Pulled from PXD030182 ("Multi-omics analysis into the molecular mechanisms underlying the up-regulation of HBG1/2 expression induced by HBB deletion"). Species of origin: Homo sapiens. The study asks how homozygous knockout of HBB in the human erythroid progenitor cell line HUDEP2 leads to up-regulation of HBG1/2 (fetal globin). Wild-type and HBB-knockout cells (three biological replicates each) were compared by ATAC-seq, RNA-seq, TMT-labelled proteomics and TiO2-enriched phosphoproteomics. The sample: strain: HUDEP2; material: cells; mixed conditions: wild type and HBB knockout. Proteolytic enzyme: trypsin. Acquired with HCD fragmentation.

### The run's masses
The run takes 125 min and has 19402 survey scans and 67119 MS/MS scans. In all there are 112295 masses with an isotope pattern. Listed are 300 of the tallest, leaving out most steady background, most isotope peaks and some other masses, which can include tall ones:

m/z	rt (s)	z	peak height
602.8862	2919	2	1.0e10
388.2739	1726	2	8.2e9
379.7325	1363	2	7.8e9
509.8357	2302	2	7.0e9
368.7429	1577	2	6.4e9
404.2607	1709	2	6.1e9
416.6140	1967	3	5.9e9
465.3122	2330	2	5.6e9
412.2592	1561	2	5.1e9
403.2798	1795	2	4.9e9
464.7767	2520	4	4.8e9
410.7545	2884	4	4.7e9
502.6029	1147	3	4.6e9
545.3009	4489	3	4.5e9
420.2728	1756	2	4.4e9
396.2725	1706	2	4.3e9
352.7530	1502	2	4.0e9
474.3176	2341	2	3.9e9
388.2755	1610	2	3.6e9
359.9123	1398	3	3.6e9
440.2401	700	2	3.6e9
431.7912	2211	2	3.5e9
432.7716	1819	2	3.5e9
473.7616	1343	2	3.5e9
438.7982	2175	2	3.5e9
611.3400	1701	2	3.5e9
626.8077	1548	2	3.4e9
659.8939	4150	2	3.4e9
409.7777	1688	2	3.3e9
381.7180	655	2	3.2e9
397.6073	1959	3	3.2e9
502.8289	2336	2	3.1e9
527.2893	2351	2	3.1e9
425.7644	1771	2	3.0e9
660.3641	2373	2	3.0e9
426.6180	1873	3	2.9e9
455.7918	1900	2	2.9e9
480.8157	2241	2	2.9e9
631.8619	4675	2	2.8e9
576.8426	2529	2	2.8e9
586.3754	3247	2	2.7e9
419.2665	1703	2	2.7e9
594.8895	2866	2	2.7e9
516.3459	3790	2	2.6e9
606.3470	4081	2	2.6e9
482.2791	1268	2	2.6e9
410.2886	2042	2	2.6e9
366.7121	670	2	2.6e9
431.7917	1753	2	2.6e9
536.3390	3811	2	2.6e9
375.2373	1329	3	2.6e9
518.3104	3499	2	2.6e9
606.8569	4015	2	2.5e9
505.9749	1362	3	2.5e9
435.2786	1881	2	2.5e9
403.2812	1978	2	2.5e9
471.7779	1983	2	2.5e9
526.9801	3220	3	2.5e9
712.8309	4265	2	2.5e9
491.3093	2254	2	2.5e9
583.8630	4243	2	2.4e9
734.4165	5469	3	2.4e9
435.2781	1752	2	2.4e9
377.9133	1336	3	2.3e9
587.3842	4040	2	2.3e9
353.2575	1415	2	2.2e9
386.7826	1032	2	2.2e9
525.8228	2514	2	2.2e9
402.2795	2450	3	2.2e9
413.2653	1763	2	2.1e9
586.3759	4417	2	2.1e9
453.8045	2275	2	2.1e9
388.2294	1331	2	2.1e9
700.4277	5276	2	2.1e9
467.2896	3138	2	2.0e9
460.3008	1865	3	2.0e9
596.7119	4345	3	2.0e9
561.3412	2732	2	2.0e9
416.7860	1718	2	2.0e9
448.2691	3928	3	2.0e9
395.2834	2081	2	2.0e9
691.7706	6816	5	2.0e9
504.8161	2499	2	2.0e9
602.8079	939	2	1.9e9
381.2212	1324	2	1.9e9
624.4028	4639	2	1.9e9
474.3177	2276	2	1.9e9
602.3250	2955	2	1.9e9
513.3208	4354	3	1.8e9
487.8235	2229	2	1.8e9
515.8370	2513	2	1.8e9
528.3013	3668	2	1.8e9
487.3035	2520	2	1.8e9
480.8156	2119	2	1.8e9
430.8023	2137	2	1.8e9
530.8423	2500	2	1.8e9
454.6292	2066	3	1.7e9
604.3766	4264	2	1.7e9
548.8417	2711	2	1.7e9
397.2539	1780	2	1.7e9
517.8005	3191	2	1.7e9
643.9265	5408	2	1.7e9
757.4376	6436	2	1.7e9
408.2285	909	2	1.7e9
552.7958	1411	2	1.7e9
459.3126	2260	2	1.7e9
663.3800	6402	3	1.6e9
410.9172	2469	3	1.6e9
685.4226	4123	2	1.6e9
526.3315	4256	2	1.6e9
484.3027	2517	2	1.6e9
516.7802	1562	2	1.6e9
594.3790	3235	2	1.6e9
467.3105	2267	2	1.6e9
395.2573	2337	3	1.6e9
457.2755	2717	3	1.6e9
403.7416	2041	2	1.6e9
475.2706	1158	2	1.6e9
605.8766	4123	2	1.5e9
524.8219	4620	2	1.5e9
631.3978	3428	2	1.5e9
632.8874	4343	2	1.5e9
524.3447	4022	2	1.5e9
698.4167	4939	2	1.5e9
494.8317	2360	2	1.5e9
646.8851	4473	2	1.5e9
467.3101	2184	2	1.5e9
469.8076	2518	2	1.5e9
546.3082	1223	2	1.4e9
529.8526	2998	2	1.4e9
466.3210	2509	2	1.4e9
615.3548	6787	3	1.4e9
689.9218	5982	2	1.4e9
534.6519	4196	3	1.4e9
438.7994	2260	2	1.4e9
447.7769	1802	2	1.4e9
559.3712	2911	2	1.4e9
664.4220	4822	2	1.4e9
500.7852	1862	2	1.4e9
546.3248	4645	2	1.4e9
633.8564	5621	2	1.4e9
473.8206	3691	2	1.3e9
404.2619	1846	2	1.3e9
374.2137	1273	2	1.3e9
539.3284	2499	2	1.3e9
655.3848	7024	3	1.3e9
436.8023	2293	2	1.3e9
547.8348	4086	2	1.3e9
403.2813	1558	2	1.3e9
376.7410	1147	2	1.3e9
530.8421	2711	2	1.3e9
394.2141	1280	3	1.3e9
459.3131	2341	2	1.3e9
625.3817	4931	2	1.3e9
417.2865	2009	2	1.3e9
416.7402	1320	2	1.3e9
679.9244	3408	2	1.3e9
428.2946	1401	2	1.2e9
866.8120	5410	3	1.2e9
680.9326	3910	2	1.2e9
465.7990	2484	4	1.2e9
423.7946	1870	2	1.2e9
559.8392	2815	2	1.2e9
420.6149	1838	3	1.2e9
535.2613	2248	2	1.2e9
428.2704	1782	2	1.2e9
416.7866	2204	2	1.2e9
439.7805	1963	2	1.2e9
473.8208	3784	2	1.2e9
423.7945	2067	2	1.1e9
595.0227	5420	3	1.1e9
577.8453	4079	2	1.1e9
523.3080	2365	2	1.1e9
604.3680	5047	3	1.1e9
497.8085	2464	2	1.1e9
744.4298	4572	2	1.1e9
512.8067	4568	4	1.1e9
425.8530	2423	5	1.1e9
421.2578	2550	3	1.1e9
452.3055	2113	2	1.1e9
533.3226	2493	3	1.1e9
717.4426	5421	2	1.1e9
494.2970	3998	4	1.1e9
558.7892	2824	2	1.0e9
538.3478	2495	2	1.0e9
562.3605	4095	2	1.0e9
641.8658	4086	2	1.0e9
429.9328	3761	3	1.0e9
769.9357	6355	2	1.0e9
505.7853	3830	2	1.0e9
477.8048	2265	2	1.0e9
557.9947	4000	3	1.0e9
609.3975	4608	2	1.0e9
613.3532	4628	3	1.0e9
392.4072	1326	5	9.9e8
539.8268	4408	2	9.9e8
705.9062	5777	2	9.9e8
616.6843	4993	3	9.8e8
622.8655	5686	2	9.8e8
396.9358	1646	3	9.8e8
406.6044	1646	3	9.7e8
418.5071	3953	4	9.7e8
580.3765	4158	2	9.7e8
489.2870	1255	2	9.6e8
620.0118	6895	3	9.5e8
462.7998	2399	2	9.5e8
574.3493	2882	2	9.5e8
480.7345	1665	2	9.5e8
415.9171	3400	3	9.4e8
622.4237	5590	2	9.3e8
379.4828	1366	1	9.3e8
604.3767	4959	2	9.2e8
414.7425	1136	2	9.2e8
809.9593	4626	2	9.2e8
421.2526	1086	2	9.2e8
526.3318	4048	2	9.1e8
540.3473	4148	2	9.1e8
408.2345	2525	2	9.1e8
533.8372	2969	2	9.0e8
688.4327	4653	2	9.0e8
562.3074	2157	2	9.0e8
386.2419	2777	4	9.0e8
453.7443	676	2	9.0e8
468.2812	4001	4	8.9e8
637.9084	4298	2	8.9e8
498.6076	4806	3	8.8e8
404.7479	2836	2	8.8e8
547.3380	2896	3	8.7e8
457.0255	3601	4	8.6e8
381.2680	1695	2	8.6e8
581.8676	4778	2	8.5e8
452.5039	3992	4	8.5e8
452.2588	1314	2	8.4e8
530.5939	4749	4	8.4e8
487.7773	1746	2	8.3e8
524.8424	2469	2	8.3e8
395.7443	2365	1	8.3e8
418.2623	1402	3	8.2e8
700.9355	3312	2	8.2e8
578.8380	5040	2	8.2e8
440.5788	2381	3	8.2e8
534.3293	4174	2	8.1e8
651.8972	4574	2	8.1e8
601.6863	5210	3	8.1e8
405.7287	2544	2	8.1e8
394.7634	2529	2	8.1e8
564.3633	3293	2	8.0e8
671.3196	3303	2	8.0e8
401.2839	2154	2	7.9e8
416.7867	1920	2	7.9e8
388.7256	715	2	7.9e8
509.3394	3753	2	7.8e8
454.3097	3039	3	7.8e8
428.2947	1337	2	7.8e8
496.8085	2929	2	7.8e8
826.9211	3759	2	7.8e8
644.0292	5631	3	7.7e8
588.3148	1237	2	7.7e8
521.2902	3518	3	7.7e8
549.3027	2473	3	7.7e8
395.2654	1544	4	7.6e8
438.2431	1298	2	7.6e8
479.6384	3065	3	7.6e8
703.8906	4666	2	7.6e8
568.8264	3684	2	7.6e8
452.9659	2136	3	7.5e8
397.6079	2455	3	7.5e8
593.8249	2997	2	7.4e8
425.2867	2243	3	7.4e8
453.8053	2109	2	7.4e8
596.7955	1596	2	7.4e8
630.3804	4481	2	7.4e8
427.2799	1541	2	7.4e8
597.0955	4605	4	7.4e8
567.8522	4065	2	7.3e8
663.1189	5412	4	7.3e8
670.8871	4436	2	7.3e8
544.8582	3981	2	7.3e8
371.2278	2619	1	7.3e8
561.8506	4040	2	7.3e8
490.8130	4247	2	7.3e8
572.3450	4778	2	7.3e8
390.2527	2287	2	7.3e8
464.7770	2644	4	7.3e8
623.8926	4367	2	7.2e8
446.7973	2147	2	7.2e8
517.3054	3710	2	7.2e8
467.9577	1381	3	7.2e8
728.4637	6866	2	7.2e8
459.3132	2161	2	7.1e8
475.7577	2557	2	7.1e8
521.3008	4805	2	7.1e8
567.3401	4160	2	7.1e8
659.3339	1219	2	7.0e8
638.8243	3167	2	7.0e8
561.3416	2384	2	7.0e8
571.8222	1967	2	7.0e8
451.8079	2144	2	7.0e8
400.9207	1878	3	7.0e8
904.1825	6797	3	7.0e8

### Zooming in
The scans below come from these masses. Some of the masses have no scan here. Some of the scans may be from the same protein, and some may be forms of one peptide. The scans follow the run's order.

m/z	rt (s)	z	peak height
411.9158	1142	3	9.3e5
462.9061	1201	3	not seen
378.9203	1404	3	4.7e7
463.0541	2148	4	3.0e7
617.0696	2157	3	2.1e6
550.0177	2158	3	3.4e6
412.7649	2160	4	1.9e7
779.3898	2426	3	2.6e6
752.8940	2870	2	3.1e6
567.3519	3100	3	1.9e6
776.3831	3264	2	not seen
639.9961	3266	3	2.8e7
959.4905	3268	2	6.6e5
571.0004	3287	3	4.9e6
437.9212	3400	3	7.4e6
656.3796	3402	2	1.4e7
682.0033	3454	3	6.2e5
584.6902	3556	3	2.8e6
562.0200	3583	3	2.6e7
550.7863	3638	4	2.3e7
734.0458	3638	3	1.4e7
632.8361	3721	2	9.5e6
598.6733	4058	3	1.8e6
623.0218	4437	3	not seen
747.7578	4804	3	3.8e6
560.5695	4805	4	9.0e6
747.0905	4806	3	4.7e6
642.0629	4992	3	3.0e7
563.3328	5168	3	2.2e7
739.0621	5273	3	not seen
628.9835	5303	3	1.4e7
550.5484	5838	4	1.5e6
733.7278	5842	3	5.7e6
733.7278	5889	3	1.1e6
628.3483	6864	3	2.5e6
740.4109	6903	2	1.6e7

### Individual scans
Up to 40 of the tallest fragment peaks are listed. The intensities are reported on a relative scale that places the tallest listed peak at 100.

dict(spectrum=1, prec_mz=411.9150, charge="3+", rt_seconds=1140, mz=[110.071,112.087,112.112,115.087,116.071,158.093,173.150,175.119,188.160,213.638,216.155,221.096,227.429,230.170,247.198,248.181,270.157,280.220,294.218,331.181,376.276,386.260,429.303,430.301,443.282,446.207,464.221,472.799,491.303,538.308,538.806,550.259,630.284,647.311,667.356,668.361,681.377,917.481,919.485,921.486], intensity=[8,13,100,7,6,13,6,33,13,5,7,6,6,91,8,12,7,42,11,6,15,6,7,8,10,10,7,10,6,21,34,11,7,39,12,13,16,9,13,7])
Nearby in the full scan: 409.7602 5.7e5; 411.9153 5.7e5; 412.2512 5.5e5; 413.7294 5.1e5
Leading candidate: [+229.1629]-K[+229.1629]PSGGSSR [firm]
Protein: General transcription factor IIF subunit 1 (GTF2F1, P35269)
Interpreted peaks:
112.087	imm(R-NH3)
158.093	y1-NH3
175.119	y1
230.170	intact tag
294.218	b1++
386.260	b3++
443.282	b5++
550.259	y6
630.284	y7-NH3
647.311	y7

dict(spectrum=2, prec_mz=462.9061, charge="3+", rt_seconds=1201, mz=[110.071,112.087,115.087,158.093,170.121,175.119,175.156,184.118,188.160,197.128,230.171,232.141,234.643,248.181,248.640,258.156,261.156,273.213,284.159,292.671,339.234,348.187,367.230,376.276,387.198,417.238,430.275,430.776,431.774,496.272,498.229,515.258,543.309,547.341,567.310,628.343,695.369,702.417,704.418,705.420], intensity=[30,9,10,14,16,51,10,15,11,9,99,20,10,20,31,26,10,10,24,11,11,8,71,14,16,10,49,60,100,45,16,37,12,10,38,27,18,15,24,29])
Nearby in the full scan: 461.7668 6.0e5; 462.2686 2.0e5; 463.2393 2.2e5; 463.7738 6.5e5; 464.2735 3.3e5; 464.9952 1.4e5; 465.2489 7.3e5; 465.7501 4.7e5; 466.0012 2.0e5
Leading candidate: [+229.1629]-HEAQIQEM[+15.9949]R [good]
Protein: Myosin-9 (MYH9, P35579)
Interpreted peaks:
110.071	imm(H)
112.087	imm(R-NH3)
158.093	y1-NH3
175.119	y1
184.118	b1++
230.171	intact tag
248.640	b2++
258.156	y2-CH4SO
284.159	b3++
339.234	a1
348.187	b4++
367.230	b1
387.198	y3-CH4SO
496.272	b2
515.258	y4-CH4SO
567.310	b3
628.343	y5-CH4SO
695.369	b4

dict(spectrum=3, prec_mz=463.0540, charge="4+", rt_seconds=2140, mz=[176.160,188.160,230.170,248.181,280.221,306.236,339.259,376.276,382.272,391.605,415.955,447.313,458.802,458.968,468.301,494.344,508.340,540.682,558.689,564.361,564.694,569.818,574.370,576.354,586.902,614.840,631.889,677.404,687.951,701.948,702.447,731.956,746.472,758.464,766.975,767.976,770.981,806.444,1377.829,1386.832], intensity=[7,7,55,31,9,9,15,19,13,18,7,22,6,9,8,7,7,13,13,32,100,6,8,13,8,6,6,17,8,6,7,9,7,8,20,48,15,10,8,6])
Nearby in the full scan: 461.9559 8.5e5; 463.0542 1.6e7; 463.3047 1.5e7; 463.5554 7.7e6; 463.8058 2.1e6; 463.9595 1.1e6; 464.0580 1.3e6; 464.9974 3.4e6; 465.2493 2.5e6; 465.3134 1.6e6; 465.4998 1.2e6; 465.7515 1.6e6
Leading candidate: [+229.1629]-K[+229.1629]K[+229.1629]VETEAK[+229.1629] [firm]
Protein: Structural maintenance of chromosomes protein 1A (SMC1A, Q14683)
Interpreted peaks:
230.170	intact tag
376.276	y1
391.605	b4+++
447.313	y2
458.802	p-NH3++++
468.301	b6+++
576.354	y3
586.902	b4++
631.889	y7++
677.404	y4
701.948	b6++
702.447	b6++ isotope
806.444	y5

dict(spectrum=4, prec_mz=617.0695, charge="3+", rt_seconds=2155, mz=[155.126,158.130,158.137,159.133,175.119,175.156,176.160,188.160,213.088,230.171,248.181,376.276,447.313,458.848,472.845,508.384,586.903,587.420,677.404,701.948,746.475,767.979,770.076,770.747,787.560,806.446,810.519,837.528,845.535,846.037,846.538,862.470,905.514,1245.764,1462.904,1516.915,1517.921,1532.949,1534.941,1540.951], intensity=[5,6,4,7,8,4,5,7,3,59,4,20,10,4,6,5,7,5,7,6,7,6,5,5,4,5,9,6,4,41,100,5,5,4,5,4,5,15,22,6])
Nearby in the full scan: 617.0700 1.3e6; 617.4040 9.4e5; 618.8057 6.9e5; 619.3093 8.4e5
Same neutral mass as scan 3, at another charge and at about the same time. The peaks in common include that scan's b4++, b6++, y1, y2, y4 and y5.
Leading candidate: [+229.1629]-K[+229.1629]K[+229.1629]VETEAK[+229.1629] [firm]
Protein: Structural maintenance of chromosomes protein 1A (SMC1A, Q14683)
Interpreted peaks:
230.171	intact tag
376.276	y1
447.313	y2
472.845	b2++
586.903	b4++
677.404	y4
701.948	b6++
806.446	y5
905.514	y6

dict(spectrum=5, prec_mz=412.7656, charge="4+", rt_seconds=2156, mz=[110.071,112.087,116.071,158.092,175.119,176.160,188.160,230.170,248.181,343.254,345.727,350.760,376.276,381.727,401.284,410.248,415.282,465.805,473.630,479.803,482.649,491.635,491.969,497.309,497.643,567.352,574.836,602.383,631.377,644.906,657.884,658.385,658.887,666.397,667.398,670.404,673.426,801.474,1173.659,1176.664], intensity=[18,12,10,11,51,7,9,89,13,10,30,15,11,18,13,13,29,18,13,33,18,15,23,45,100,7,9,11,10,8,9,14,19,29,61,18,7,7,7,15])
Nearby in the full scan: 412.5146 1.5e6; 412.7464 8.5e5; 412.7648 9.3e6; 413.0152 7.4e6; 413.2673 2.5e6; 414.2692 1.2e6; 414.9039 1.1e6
Leading candidate: [+229.1629]-LK[+229.1629]EEASK[+229.1629]R [firm]
Protein: Structural maintenance of chromosomes protein 1A (SMC1A, Q14683)
Interpreted peaks:
112.087	imm(R-NH3)
158.092	y1-NH3
175.119	y1
230.170	intact tag
343.254	b1
345.727	y4++
350.760	b2++
410.248	y5++
415.282	b3++
479.803	b4++
602.383	y3-NH3
673.426	y4-NH3
801.474	y5-H2O

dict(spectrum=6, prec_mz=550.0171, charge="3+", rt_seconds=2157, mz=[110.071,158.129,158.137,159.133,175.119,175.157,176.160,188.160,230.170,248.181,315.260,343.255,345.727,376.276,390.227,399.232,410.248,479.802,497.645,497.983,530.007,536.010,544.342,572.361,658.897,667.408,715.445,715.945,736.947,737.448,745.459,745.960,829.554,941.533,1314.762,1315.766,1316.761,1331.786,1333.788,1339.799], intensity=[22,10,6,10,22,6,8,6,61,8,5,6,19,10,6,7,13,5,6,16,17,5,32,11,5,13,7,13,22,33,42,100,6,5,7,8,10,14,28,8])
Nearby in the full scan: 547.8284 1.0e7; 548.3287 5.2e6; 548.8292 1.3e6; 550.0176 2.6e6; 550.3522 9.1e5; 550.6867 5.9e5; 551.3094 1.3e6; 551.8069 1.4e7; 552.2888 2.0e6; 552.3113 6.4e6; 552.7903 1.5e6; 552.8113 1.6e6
The same neutral mass as scan 5, at another charge and at about the same time. Shared peaks include scan 5's b1, b4++, y1, y4++ and y5++.
Leading candidate: [+229.1629]-LK[+229.1629]EEASK[+229.1629]R [good]
Protein: Structural maintenance of chromosomes protein 1A (SMC1A, Q14683)
Interpreted peaks:
175.119	y1
230.170	intact tag
315.260	a1
343.255	b1
345.727	y4++
410.248	y5++
479.802	b4++
544.342	p-NH3+++
829.554	b3

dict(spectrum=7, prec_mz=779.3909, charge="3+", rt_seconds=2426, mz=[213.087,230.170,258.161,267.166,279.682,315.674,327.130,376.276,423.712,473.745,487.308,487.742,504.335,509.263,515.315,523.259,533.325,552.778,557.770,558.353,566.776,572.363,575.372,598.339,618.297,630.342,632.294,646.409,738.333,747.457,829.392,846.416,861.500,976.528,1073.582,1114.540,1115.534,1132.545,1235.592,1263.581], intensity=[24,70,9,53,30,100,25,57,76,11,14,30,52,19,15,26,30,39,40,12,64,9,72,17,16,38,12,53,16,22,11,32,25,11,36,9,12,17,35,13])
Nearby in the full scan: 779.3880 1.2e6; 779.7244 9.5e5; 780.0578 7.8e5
Leading candidate: [+229.1629]-ERN[+0.9840]TDQASMPDNTAAQK[+229.1629] [firm]
Protein: Myosin-9 (MYH9, P35579) (or a close relative)
Interpreted peaks:
213.087	int. PD
230.170	intact tag
258.161	b2++
315.674	b3++
327.130	int. PDN
376.276	y1
423.712	b5++
487.308	y2-NH3
487.742	b6++
504.335	y2
515.315	b2
523.259	b7++
557.770	b8-H2O++
566.776	b8++
575.372	y3
630.342	b3
632.294	b9++
646.409	y4
738.333	b11++
747.457	y5
829.392	b5-NH3
846.416	b5
861.500	y6
976.528	y7
1073.582	y8
1114.540	b8-H2O
1132.545	b8
1235.592	a9
1263.581	b9

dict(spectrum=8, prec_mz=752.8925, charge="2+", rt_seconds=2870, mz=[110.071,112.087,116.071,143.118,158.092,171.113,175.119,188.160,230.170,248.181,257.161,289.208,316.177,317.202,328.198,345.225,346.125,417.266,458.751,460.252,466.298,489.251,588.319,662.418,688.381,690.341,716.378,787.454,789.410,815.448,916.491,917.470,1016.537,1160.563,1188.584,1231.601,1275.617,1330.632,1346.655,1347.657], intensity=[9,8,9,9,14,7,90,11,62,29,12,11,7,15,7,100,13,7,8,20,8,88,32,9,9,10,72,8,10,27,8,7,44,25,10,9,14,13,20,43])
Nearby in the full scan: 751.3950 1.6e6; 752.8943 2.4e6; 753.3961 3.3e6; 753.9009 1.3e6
Leading candidate: [+229.1629]-SGDVQVTEDAVR [firm]
Protein: General transcription factor IIF subunit 1 (GTF2F1, P35269)
Interpreted peaks:
112.087	imm(R-NH3)
143.118	int. AV-CO
158.092	y1-NH3
171.113	int. AV
175.119	y1
230.170	intact tag
257.161	y2-NH3
289.208	a1
317.202	b1
328.198	y3-NH3
345.225	y3
346.125	int. TED
460.252	y4
489.251	b3
588.319	b4
688.381	a5
690.341	y6
716.378	b5
787.454	a6
789.410	y7
815.448	b6
916.491	b7
917.470	y8
1016.537	y9
1160.563	b9
1188.584	y11
1231.601	b10

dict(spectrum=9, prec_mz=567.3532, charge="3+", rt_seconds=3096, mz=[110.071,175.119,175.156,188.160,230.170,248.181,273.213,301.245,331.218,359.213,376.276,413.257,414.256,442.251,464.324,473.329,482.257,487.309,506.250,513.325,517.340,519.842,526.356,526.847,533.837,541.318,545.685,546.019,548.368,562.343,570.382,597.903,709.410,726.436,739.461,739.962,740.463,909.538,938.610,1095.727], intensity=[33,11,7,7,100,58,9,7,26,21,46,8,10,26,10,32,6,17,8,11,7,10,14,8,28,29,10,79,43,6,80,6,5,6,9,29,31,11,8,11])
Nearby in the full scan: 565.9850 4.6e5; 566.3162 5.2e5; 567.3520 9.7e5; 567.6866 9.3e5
Leading candidate: [+229.1629]-EM[+15.9949]VPAK[+229.1629]PPK[+229.1629] [firm]
Protein: 2-hydroxyacyl-CoA lyase 2 (ILVBL, A1L0T0)
Interpreted peaks:
230.170	intact tag
331.218	a1
359.213	b1
376.276	y1
442.251	b2-CH4SO
464.324	y4++
473.329	y2
506.250	b2
526.356	int. PAK[+229.1629]
541.318	b3-CH4SO
546.019	p-CH4SO+++
548.368	y6++
570.382	y3
597.903	y7++
709.410	b5-CH4SO
1095.727	y6

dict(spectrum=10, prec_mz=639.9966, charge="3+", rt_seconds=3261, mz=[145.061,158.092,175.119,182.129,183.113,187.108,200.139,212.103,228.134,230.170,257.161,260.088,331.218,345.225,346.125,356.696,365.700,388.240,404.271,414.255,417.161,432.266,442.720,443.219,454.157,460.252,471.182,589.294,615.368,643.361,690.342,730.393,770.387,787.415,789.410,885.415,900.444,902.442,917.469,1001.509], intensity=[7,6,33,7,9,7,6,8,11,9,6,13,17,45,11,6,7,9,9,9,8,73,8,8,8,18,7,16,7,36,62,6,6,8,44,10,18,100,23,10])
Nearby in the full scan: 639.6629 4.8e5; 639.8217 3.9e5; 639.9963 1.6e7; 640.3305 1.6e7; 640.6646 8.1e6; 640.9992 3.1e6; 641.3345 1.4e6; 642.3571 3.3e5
Relative to scan 8, this peptide measures about 413.20 Da heavier. Recurring here: scan 8's y1, y3, y4, y6, y7 and y8. Shifted by that mass: that scan's b1 to 730.393 (b5 here), b3 to 902.442 (b7 here), b4 to 1001.509 (b8 here).
Leading candidate: [+229.1629]-TTPNSGDVQVTEDAVR [firm]
Protein: General transcription factor IIF subunit 1 (GTF2F1, P35269)
Interpreted peaks:
145.061	int. SG
158.092	y1-NH3
175.119	y1
200.139	int. VQ-CO
212.103	int. PN
228.134	int. VQ
230.170	intact tag
257.161	y2-NH3
260.088	int. SGD
331.218	b1
345.225	y3
346.125	int. TED
404.271	a2
414.255	b2-H2O
417.161	int. TEDA
432.266	b2
460.252	y4
471.182	int. PNSGD
589.294	y5
615.368	a4
643.361	b4
690.342	y6
730.393	b5
770.387	b6-NH3
787.415	b6
789.410	y7
885.415	b7-NH3
900.444	y8-NH3
902.442	b7
917.469	y8
1001.509	b8

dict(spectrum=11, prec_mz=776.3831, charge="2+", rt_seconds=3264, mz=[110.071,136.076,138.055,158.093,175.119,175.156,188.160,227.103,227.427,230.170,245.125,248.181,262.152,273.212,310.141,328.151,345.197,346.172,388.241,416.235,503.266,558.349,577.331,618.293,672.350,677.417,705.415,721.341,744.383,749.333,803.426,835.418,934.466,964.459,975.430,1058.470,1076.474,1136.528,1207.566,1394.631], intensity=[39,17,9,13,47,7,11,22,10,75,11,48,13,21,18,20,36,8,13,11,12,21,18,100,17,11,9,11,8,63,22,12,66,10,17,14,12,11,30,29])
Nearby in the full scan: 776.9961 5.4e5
Leading candidate: no reliable match

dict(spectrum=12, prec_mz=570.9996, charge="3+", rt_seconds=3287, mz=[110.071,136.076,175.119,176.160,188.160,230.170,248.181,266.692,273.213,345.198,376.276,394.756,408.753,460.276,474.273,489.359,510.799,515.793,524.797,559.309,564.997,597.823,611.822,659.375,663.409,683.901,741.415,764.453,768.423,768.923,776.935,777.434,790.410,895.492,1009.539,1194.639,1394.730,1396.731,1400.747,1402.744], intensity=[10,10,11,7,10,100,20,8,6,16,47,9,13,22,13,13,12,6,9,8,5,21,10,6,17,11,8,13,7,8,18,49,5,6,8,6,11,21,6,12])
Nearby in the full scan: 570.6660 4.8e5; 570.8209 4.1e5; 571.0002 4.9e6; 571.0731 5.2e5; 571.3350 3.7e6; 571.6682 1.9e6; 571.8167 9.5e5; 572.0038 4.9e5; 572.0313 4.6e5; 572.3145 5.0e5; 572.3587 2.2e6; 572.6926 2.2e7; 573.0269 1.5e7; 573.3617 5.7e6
Leading candidate: [+229.1629]-DK[+229.1629]NMTC[+71.0371]IK[+229.1629] [good]
Protein: DNA topoisomerase 2-beta (TOP2B, Q02880)
Interpreted peaks:
230.170	intact tag
345.198	b1
376.276	y1
408.753	b3++
474.273	b4++
489.359	y2
515.793	b5-H2O++
524.797	b5++
564.997	p-H2O+++
611.822	b6++
663.409	y3
683.901	y7++
764.453	y4
895.492	y5
1009.539	y6

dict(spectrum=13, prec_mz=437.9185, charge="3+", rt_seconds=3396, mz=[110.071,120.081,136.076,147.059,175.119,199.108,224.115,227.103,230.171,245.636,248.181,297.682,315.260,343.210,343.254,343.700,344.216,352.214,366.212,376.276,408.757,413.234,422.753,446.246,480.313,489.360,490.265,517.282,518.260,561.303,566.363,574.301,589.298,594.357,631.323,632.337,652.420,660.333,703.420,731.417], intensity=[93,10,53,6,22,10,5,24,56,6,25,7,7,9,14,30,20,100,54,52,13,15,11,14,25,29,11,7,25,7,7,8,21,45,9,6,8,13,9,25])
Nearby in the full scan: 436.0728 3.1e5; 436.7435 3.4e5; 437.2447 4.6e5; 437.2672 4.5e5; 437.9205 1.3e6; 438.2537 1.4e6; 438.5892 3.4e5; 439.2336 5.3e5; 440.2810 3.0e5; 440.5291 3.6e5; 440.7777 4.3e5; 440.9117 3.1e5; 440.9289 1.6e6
Leading candidate: [+229.1629]-NC[+71.0371]AAYLK[+229.1629] [good]
Protein: Myosin-9 (MYH9, P35579) (or a close relative)
Interpreted peaks:
136.076	imm(Y)
230.171	intact tag
344.216	b1
376.276	y1
489.360	y2
490.265	a2
518.260	b2
561.303	a3
589.298	b3
632.337	a4
652.420	y3
660.333	b4

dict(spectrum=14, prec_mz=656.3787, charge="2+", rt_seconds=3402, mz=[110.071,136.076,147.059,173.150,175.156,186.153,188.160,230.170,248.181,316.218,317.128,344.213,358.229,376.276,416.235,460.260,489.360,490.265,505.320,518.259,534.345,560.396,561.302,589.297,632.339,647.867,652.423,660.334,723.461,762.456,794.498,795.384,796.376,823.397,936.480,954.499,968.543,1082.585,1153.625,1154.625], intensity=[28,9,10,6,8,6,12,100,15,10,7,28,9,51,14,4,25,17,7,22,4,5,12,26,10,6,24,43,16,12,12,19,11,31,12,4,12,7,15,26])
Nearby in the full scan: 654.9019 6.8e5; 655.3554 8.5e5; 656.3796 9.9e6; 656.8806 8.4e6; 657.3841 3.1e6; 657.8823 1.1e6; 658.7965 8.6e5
The same neutral mass as scan 13, at another charge and at about the same time. Recurring here: that scan's b1, b2, b3, b4, y1, y2 and y3.
Leading candidate: [+229.1629]-NC[+71.0371]AAYLK[+229.1629] [good]
Protein: Myosin-9 (MYH9, P35579) (or a close relative)
Interpreted peaks:
136.076	imm(Y)
230.170	intact tag
316.218	a1
317.128	int. C[+71.0371]AA
344.213	b1
376.276	y1
489.360	y2
490.265	a2
518.259	b2
561.302	a3
589.297	b3
632.339	a4
647.867	p-NH3++
652.423	y3
660.334	b4
723.461	y4
794.498	y5
823.397	b5
936.480	b6
968.543	y6

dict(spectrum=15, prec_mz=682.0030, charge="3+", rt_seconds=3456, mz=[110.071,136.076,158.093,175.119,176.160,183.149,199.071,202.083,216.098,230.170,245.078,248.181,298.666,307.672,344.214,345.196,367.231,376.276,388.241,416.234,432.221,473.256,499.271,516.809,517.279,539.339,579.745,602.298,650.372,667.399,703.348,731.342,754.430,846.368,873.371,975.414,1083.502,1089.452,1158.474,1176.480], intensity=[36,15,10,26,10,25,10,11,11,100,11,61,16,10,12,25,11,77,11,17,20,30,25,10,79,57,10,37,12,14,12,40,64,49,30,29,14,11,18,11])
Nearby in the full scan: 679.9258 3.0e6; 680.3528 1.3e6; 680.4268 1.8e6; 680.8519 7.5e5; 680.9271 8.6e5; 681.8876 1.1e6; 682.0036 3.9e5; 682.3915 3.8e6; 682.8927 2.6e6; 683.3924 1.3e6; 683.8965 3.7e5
Leading candidate: [+229.1629]-DATPPVSPINM[+15.9949]EDQER [good]
Protein: Transcription factor JunB (JUNB, P17275)
Interpreted peaks:
158.093	y1-NH3
175.119	y1
230.170	intact tag
345.196	b1
388.241	a2
416.234	b2
432.221	y3
499.271	b3-H2O
517.279	b3
873.371	y7-CH4SO
1083.502	y9-CH4SO

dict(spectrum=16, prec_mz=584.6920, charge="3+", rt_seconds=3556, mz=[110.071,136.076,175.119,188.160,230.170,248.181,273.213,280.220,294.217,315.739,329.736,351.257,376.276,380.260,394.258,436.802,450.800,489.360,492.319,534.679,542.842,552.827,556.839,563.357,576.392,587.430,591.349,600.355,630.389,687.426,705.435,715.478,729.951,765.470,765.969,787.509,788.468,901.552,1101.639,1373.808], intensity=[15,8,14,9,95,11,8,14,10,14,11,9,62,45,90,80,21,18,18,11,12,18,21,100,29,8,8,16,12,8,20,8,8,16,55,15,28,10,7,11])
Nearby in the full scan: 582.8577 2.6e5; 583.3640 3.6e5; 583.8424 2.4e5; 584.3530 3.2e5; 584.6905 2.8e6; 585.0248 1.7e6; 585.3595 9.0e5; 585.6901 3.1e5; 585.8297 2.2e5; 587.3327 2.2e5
Leading candidate: [+229.1629]-K[+229.1629]AEIM[+15.9949]ESIK[+229.1629] [firm]
Protein: Structural maintenance of chromosomes protein 1A (SMC1A, Q14683)
Interpreted peaks:
230.170	intact tag
294.217	b1++
329.736	b2++
376.276	y1
394.258	b3++
450.800	b4++
489.360	y2
563.357	p-CH4SO+++
576.392	y3
587.430	b1
687.426	y4-H2O
705.435	y4
787.509	b3
788.468	y5-CH4SO
901.552	y6-CH4SO
1101.639	y8-CH4SO

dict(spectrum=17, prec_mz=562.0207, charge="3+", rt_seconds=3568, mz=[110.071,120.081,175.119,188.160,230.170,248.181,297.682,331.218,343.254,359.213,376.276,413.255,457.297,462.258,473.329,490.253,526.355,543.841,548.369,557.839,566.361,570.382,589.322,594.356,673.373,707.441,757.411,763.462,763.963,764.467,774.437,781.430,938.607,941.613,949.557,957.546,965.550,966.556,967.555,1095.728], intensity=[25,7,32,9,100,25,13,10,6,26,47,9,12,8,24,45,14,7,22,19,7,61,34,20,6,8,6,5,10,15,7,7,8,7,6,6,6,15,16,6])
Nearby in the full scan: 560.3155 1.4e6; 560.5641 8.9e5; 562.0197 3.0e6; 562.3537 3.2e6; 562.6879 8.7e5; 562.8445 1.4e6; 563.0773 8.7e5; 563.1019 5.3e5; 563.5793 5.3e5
Compared with scan 9, the neutral mass is about 16.00 Da lighter. The peaks in common include that scan's b1, y1, y2, y3, y6 and y6++. Moved by the same mass: scan 9's b2 to 490.253.
Leading candidate: [+229.1629]-EMVPAK[+229.1629]PPK[+229.1629] [firm]
Protein: 2-hydroxyacyl-CoA lyase 2 (ILVBL, A1L0T0)
Interpreted peaks:
230.170	intact tag
331.218	a1
359.213	b1
376.276	y1
462.258	a2
473.329	y2
490.253	b2
526.355	int. PAK[+229.1629]
548.369	y6++
557.839	b6++
570.382	y3
589.322	b3
757.411	b5
1095.728	y6

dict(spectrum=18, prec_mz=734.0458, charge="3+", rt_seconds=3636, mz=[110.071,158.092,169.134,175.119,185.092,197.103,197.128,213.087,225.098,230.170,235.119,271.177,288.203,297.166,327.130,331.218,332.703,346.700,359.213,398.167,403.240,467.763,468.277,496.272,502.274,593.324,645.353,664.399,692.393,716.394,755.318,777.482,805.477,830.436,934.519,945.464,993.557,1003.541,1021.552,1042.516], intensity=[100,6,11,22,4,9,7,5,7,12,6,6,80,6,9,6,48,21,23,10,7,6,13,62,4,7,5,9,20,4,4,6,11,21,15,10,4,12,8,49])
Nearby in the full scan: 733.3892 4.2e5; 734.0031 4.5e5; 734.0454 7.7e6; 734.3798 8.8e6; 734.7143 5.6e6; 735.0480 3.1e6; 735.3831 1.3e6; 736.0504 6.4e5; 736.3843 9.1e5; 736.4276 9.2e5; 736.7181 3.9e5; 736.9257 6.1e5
Leading candidate: [+229.1629]-EHPVIESHPDNALEDLR [firm]
Protein: NEDD8-activating enzyme E1 regulatory subunit (NAE1, Q13564)
Interpreted peaks:
110.071	imm(H)
158.092	y1-NH3
169.134	int. PV-CO
175.119	y1
185.092	int. PD-CO
197.103	int. SH-CO
197.128	int. PV
213.087	int. PD
225.098	int. SH
230.170	intact tag
235.119	int. HP
271.177	y2-NH3
288.203	y2
297.166	b3++
327.130	int. PDN
331.218	a1
346.700	b4++
359.213	b1
398.167	int. PDNA
403.240	b5++
467.763	b6++
468.277	a2
496.272	b2
502.274	b7-H2O++
593.324	b3
645.353	y5
664.399	a4
692.393	b4
716.394	y6
777.482	a5
805.477	b5
830.436	y7
934.519	b6
945.464	y8
993.557	a7
1003.541	b7-H2O
1021.552	b7
1042.516	y9

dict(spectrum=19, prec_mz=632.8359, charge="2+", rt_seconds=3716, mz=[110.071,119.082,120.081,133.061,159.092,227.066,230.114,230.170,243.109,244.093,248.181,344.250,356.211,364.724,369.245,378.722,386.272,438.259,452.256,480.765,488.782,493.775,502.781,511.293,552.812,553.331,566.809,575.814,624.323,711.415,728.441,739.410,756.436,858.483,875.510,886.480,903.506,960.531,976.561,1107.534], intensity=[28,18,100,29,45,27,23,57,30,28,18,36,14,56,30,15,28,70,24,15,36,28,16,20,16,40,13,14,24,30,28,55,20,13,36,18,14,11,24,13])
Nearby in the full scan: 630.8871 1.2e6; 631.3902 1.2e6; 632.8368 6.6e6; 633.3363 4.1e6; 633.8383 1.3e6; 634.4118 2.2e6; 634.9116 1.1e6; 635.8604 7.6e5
Leading candidate: [+229.1629]-RPSWFTQN [good]
Protein: Large ribosomal subunit protein bL32m (MRPL32, Q9BYC8)
Interpreted peaks:
120.081	imm(F)
133.061	y1
159.092	imm(W)
230.114	int. TQ
230.170	intact tag
243.109	y2-H2O
244.093	y2-NH3
378.722	b4++
386.272	b1
452.256	b5++
493.775	b6-H2O++
502.781	b6++
553.331	b3-NH3
566.809	b7++
624.323	p-NH3++
728.441	a4
739.410	b4-NH3
756.436	b4
875.510	a5
886.480	b5-NH3
903.506	b5

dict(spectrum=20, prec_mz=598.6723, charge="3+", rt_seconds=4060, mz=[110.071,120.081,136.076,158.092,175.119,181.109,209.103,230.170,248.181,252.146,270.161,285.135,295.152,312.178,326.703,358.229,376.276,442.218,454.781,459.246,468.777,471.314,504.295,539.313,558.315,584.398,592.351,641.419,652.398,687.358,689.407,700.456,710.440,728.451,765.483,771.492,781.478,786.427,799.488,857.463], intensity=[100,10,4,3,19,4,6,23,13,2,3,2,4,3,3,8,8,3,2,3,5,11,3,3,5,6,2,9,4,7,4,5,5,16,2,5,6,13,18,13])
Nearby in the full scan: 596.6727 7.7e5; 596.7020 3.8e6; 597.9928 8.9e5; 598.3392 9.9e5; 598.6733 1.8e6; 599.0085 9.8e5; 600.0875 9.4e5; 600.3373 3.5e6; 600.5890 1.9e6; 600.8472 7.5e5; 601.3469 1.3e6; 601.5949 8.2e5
Leading candidate: not identified
A peptide near this m/z would explain some peaks: [+229.1629]-AHTLILQPPSEK[+229.1629] (3+, m/z 598.03): y1 376.276, b3 539.313, y3 592.351, b4 652.398, y4 689.407, b5 765.483

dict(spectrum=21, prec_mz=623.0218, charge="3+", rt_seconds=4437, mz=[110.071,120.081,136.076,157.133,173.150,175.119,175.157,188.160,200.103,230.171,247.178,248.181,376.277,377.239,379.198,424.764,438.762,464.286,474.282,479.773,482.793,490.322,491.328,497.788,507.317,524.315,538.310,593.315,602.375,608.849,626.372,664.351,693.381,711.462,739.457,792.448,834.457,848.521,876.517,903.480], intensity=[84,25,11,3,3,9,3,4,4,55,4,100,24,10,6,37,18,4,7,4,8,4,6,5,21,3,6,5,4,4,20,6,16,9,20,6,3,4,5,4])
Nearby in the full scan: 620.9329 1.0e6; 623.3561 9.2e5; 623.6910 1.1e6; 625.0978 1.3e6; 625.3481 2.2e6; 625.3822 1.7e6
Leading candidate: [+229.1629]-Q[-17.0265]IATLHAQVADMK[+229.1629] [fair]
Protein: Myosin-9 (MYH9, P35579), if the peptide is right
Interpreted peaks:
110.071	imm(H)
200.103	int. AQ
230.171	intact tag
376.277	y1
438.762	b6++
474.282	b7++
507.317	y2
538.310	b8++
626.372	b4
693.381	y4
711.462	a5
739.457	b5
792.448	y5
848.521	a6
876.517	b6
903.480	y6-NH3

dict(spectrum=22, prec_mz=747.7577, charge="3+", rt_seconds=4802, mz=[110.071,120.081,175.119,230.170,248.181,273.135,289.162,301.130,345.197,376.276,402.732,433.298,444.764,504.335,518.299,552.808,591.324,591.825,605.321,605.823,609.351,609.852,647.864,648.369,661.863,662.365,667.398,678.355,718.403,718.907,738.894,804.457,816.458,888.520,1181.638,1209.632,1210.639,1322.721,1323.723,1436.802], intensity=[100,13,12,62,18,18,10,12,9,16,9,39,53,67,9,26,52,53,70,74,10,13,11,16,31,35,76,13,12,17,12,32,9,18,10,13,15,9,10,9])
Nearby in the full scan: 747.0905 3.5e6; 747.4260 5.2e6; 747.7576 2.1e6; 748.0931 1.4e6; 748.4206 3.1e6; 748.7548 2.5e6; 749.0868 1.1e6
Leading candidate: [+229.1629]-DK[+229.1629]ADFC[+71.0371]IIHYAGK[+229.1629] at M+2 [good]
Protein: Myosin-9 (MYH9, P35579) (or a close relative)
Interpreted peaks:
110.071	imm(H)
120.081	imm(F)
230.170	intact tag
273.135	int. HY-CO
301.130	int. HY
345.197	b1
376.276	y1
402.732	y5++
433.298	y2
444.764	b4++
504.335	y3
518.299	b5++
605.321	b6++
605.823	b6++ isotope
661.863	b7++
662.365	b7++ isotope
667.398	y4
718.403	b8++
718.907	b8++ isotope
804.457	y5
888.520	b4
1181.638	a6
1209.632	b6
1210.639	b6 isotope
1322.721	b7
1323.723	b7 isotope

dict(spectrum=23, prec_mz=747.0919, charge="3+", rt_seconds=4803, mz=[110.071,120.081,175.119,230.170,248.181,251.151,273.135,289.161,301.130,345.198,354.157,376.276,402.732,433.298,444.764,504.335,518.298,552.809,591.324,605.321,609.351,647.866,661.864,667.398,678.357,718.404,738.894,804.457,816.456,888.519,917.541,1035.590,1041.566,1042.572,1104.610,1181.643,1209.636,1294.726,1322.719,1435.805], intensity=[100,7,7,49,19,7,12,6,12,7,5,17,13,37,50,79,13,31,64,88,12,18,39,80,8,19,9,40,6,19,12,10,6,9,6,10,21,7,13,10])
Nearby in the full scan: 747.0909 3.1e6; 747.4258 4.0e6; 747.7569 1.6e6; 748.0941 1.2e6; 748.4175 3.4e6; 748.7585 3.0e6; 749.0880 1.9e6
Leading candidate: [+229.1629]-DK[+229.1629]ADFC[+71.0371]IIHYAGK[+229.1629] [good]
Protein: Myosin-9 (MYH9, P35579) (or a close relative)
Interpreted peaks:
110.071	imm(H)
120.081	imm(F)
230.170	intact tag
251.151	int. IH
273.135	int. HY-CO
301.130	int. HY
345.198	b1
376.276	y1
402.732	y5++
433.298	y2
444.764	b4++
504.335	y3
518.298	b5++
605.321	b6++
661.864	b7++
667.398	y4
718.404	b8++
804.457	y5
888.519	b4
917.541	y6
1035.590	b5
1181.643	a6
1209.636	b6
1294.726	a7
1322.719	b7
1435.805	b8

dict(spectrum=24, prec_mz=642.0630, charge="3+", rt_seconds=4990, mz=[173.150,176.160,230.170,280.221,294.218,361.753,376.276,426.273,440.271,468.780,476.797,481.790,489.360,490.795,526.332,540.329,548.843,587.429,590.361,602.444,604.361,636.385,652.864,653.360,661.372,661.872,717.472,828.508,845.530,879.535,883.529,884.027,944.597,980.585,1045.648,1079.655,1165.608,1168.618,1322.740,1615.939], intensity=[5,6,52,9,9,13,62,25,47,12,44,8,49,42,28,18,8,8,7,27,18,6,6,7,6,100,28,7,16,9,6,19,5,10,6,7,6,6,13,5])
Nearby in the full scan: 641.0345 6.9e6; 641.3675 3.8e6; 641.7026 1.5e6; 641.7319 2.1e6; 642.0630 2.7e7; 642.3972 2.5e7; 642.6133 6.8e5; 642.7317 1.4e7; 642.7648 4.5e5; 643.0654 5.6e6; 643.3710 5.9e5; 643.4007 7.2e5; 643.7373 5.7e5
Leading candidate: [+229.1629]-K[+229.1629]YETVQDILK[+229.1629] [firm]
Protein: DNA topoisomerase 2-beta (TOP2B, Q02880)
Interpreted peaks:
230.170	intact tag
294.218	b1++
376.276	y1
440.271	b3++
481.790	b4-H2O++
489.360	y2
490.795	b4++
540.329	b5++
587.429	b1
602.444	y3
604.361	b6++
636.385	p-NH3+++
652.864	b7-H2O++
653.360	b7-NH3++
661.872	b7++
717.472	y4
828.508	y5-NH3
845.530	y5
879.535	b3
944.597	y6
980.585	b4
1045.648	y7
1079.655	b5
1322.740	b7

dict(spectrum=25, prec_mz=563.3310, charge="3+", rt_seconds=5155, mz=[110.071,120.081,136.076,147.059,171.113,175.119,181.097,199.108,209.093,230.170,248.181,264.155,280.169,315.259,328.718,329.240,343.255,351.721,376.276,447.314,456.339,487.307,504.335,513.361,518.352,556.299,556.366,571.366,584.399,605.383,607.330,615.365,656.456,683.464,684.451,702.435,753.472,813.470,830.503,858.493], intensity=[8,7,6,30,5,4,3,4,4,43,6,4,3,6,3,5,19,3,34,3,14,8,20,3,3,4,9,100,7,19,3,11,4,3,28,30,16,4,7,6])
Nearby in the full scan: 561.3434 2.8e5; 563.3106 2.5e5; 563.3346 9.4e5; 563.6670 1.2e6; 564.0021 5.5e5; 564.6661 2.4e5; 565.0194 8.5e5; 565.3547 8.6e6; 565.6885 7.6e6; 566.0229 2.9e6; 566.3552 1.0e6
Leading candidate: [+229.1629]-LIDLC[+71.0371]QPTQK[+229.1629] [good]
Protein: Structural maintenance of chromosomes protein 1A (SMC1A, Q14683)
Interpreted peaks:
171.113	int. PT-CO
181.097	int. PT-H2O
199.108	int. PT
230.170	intact tag
315.259	a1
343.255	b1
351.721	y4++
376.276	y1
456.339	b2
487.307	y2-NH3
504.335	y2
571.366	b3
605.383	y3
656.456	a4
684.451	b4
702.435	y4
813.470	y5-NH3
830.503	a5
858.493	b5

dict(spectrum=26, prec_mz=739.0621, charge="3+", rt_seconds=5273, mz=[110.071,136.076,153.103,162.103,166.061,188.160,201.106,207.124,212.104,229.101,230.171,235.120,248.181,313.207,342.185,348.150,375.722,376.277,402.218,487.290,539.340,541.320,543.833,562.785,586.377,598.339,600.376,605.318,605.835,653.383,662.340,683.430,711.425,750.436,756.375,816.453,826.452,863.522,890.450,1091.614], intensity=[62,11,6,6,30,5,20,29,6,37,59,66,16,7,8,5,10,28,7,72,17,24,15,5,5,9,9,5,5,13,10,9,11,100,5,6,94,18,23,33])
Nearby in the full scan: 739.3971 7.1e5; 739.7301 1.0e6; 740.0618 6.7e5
Leading candidate: [+229.1629]-M[+15.9949]LDGLDPHPMLPNYK[+229.1629] [firm]
Protein: DNA topoisomerase 2-beta (TOP2B, Q02880)
Interpreted peaks:
110.071	imm(H)
136.076	imm(Y)
230.171	intact tag
342.185	int. PML
375.722	y4++
376.277	y1
539.340	y2
541.320	b3-CH4SO
562.785	b8++
598.339	b4-CH4SO
605.318	b3
653.383	y3
662.340	b4
711.425	b5-CH4SO
750.436	y4
826.452	b6-CH4SO
863.522	y5
890.450	b6
1091.614	y7

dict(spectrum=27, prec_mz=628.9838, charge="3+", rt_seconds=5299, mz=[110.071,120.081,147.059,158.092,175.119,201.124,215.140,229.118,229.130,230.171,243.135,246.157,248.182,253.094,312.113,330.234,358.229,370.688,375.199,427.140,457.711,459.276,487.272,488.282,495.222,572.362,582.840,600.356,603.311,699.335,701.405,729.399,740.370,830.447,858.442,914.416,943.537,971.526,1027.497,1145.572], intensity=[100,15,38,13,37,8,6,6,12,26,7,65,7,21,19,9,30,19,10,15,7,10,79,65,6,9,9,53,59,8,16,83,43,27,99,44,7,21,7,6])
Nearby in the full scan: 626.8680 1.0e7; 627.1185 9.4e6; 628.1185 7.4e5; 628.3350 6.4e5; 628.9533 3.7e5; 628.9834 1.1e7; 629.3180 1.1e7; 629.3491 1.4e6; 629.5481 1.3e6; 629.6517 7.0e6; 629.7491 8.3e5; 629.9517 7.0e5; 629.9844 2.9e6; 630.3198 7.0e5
Leading candidate: [+229.1629]-QELEEIC[+71.0371]HDLEAR [good]
Protein: Myosin-9 (MYH9, P35579)
Interpreted peaks:
110.071	imm(H)
158.092	y1-NH3
175.119	y1
201.124	int. DL-CO
215.140	int. EL-CO
229.118	int. DL
229.130	y2-NH3
230.171	intact tag
243.135	int. EL
246.157	y2
253.094	int. HD
312.113	int. C[+71.0371]H
330.234	a1
358.229	b1
370.688	y6++
375.199	y3
427.140	int. C[+71.0371]HD
457.711	y7++
459.276	a2
487.272	b2
488.282	y4
495.222	int. HDLE
572.362	a3
600.356	b3
603.311	y5
699.335	b9++
701.405	a4
729.399	b4
740.370	y6
830.447	a5
858.442	b5
914.416	y7
943.537	a6
971.526	b6
1027.497	y8
1145.572	b7

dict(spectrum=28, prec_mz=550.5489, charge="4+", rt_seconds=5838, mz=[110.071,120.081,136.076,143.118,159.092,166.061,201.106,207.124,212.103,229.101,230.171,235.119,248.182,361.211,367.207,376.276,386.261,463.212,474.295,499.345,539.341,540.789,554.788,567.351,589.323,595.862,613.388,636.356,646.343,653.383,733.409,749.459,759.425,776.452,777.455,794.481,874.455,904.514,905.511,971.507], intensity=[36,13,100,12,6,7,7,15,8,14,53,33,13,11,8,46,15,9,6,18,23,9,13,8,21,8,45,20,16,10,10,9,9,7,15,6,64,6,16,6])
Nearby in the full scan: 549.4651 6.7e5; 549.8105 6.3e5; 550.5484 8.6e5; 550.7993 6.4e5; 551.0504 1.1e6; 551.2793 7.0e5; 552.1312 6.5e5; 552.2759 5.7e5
Compared with scan 26, the neutral mass is about 16.00 Da lighter. The peaks in common include that scan's y1, y2 and y3. Moved by the same mass, divided by the ion's charge: scan 26's b3 to 589.323, b4 to 646.343, b6 to 874.455, b8++ to 554.788.
Leading candidate: [+229.1629]-MLDGLDPHPMLPNYK[+229.1629] [firm]
Protein: DNA topoisomerase 2-beta (TOP2B, Q02880)
Interpreted peaks:
110.071	imm(H)
136.076	imm(Y)
201.106	int. PM-CO
207.124	int. PH-CO
212.103	int. PN
229.101	int. PM
230.171	intact tag
235.119	int. PH
361.211	b1
367.207	y4-NH3++
376.276	y1
463.212	int. PHPM
474.295	b2
539.341	y2
554.788	b8++
589.323	b3
636.356	y3-NH3
646.343	b4
653.383	y3
733.409	y4-NH3
759.425	b5
874.455	b6
971.507	b7

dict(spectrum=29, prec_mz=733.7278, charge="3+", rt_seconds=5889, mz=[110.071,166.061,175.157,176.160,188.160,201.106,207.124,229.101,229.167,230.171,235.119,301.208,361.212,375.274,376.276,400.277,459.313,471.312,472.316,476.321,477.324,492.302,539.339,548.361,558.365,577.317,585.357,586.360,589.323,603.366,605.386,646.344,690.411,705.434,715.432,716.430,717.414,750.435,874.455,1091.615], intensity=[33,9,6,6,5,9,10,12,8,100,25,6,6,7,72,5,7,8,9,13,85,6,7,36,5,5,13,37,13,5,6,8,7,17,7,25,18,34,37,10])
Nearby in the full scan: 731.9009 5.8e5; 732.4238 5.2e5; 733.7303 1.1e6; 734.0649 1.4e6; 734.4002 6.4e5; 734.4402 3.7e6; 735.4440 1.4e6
The same neutral mass as scan 28, in a different charge state. Recurring here: that scan's b1, b3, b4, b6, y1 and y2.
Leading candidate: [+229.1629]-MLDGLDPHPMLPNYK[+229.1629] [firm]
Protein: DNA topoisomerase 2-beta (TOP2B, Q02880)
Interpreted peaks:
110.071	imm(H)
230.171	intact tag
361.212	b1
376.276	y1
539.339	y2
589.323	b3
646.344	b4
750.435	y4
874.455	b6
1091.615	y7

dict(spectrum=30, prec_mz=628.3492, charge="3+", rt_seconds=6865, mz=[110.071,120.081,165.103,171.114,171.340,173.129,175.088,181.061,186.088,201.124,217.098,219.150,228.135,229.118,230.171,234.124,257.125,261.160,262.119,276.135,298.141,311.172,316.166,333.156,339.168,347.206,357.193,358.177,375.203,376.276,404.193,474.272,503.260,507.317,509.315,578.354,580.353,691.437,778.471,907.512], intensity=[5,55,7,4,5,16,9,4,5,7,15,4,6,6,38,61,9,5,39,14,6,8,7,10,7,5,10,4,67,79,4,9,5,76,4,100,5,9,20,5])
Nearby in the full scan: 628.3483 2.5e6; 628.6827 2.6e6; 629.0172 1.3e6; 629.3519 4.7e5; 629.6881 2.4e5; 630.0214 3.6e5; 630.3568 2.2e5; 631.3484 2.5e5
Leading candidate: NFLVFQGAVESIAMK[+229.1629] [firm]
Protein: Structural maintenance of chromosomes protein 1A (SMC1A, Q14683)
Interpreted peaks:
120.081	imm(F)
171.114	int. AV
173.129	int. SI-CO
186.088	int. QG
201.124	int. SI
228.135	int. GAV
229.118	int. VE
230.171	intact tag
234.124	a2
257.125	int. QGA
261.160	int. FL
262.119	b2
276.135	int. FQ
333.156	int. FQG
347.206	a3
357.193	b3-H2O
358.177	b3-NH3
375.203	b3
376.276	y1
404.193	int. FQGA
474.272	b4
507.317	y2
578.354	y3
691.437	y4
778.471	y5
907.512	y6

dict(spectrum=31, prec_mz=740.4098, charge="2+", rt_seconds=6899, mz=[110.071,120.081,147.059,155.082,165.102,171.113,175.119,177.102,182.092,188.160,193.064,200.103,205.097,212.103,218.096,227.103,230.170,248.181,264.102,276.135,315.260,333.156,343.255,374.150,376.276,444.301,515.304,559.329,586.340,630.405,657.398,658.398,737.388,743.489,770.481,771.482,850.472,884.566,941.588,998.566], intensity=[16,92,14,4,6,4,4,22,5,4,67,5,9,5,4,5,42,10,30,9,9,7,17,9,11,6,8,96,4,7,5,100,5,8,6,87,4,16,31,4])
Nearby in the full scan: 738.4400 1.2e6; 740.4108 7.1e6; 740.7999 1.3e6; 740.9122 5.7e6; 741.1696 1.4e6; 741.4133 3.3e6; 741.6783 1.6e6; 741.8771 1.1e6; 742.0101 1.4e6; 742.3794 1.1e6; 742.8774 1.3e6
Leading candidate: [+229.1629]-ITDVIIGFQAC[+71.0371] [good]
Protein: Myosin-9 (MYH9, P35579)
Interpreted peaks:
120.081	imm(F)
171.113	int. IG
177.102	int. GF-CO
193.064	y1
200.103	int. QA
205.097	int. GF
230.170	intact tag
264.102	y2
276.135	int. FQ
315.260	a1
333.156	int. GFQ
343.255	b1
374.150	y3-H2O
444.301	b2
559.329	b3
630.405	a4
658.398	b4
743.489	a5
771.482	b5
884.566	b6
941.588	b7

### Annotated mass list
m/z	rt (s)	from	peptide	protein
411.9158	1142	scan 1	[+229.1629]-K[+229.1629]PSGGSSR	GTF2F1
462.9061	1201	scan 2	[+229.1629]-HEAQIQEM[+15.9949]R	MYH9
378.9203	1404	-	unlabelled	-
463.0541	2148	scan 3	[+229.1629]-K[+229.1629]K[+229.1629]VETEAK[+229.1629]	SMC1A
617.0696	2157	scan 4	[+229.1629]-K[+229.1629]K[+229.1629]VETEAK[+229.1629]	SMC1A
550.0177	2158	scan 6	[+229.1629]-LK[+229.1629]EEASK[+229.1629]R	SMC1A
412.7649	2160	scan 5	[+229.1629]-LK[+229.1629]EEASK[+229.1629]R	SMC1A
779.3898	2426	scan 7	[+229.1629]-ERN[+0.9840]TDQASMPDNTAAQK[+229.1629]	MYH9 (or a close relative)
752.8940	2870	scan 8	[+229.1629]-SGDVQVTEDAVR	GTF2F1
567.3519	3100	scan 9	[+229.1629]-EM[+15.9949]VPAK[+229.1629]PPK[+229.1629]	ILVBL
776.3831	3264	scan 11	unlabelled	-
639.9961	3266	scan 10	[+229.1629]-TTPNSGDVQVTEDAVR	GTF2F1
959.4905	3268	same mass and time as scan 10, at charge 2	[+229.1629]-TTPNSGDVQVTEDAVR	GTF2F1
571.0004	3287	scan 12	[+229.1629]-DK[+229.1629]NMTC[+71.0371]IK[+229.1629]	TOP2B
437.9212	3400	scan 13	[+229.1629]-NC[+71.0371]AAYLK[+229.1629]	MYH9 (or a close relative)
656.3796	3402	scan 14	[+229.1629]-NC[+71.0371]AAYLK[+229.1629]	MYH9 (or a close relative)
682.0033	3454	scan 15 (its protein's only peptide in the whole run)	[+229.1629]-DATPPVSPINM[+15.9949]EDQER	JUNB (rests on one peptide)
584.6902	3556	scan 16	[+229.1629]-K[+229.1629]AEIM[+15.9949]ESIK[+229.1629]	SMC1A
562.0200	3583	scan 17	[+229.1629]-EMVPAK[+229.1629]PPK[+229.1629]	ILVBL
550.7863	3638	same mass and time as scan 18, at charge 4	[+229.1629]-EHPVIESHPDNALEDLR	NAE1
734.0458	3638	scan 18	[+229.1629]-EHPVIESHPDNALEDLR	NAE1
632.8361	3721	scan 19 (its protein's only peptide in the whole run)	[+229.1629]-RPSWFTQN	MRPL32 (rests on one peptide)
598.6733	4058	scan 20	unlabelled	-
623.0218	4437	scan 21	[+229.1629]-Q[-17.0265]IATLHAQVADMK[+229.1629] (uncertain)	MYH9, if the peptide is right
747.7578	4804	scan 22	[+229.1629]-DK[+229.1629]ADFC[+71.0371]IIHYAGK[+229.1629] at M+2	MYH9 (or a close relative)
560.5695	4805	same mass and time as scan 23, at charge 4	[+229.1629]-DK[+229.1629]ADFC[+71.0371]IIHYAGK[+229.1629]	MYH9 (or a close relative)
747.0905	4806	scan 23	[+229.1629]-DK[+229.1629]ADFC[+71.0371]IIHYAGK[+229.1629]	MYH9 (or a close relative)
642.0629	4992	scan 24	[+229.1629]-K[+229.1629]YETVQDILK[+229.1629]	TOP2B
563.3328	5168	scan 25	[+229.1629]-LIDLC[+71.0371]QPTQK[+229.1629]	SMC1A
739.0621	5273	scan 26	[+229.1629]-M[+15.9949]LDGLDPHPMLPNYK[+229.1629]	TOP2B
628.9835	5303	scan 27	[+229.1629]-QELEEIC[+71.0371]HDLEAR	MYH9
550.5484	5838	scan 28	[+229.1629]-MLDGLDPHPMLPNYK[+229.1629]	TOP2B
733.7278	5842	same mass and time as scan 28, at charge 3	[+229.1629]-MLDGLDPHPMLPNYK[+229.1629]	TOP2B
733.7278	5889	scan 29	[+229.1629]-MLDGLDPHPMLPNYK[+229.1629]	TOP2B
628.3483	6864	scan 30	NFLVFQGAVESIAMK[+229.1629]	SMC1A
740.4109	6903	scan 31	[+229.1629]-ITDVIIGFQAC[+71.0371]	MYH9

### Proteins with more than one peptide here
- Scans 1, 8 and 10: 3 peptides of General transcription factor IIF subunit 1 (GTF2F1, P35269). These scans cover residues 375-382 and 445-460 of its 517 residues.
- Scans 2, 7, 13, 14, 22, 23, 27 and 31: 6 peptides of Myosin-9 (MYH9, P35579). These scans cover residues 357-373, 564-576, 779-789, 815-821, 911-923 and 1183-1191 of its 1960 residues. 3 of the peptides could also come from a close relative. Scan 21 may belong here too.
- Scans 3, 4, 5, 6, 16, 25 and 30: 5 peptides of Structural maintenance of chromosomes protein 1A (SMC1A, Q14683). These scans cover residues 132-146, 378-385, 413-420, 500-508 and 519-528 of its 1233 residues.
- Scans 12, 24, 26, 28 and 29: 3 peptides of DNA topoisomerase 2-beta (TOP2B, Q02880). These scans cover residues 120-127, 900-914 and 1032-1041 of its 1626 residues.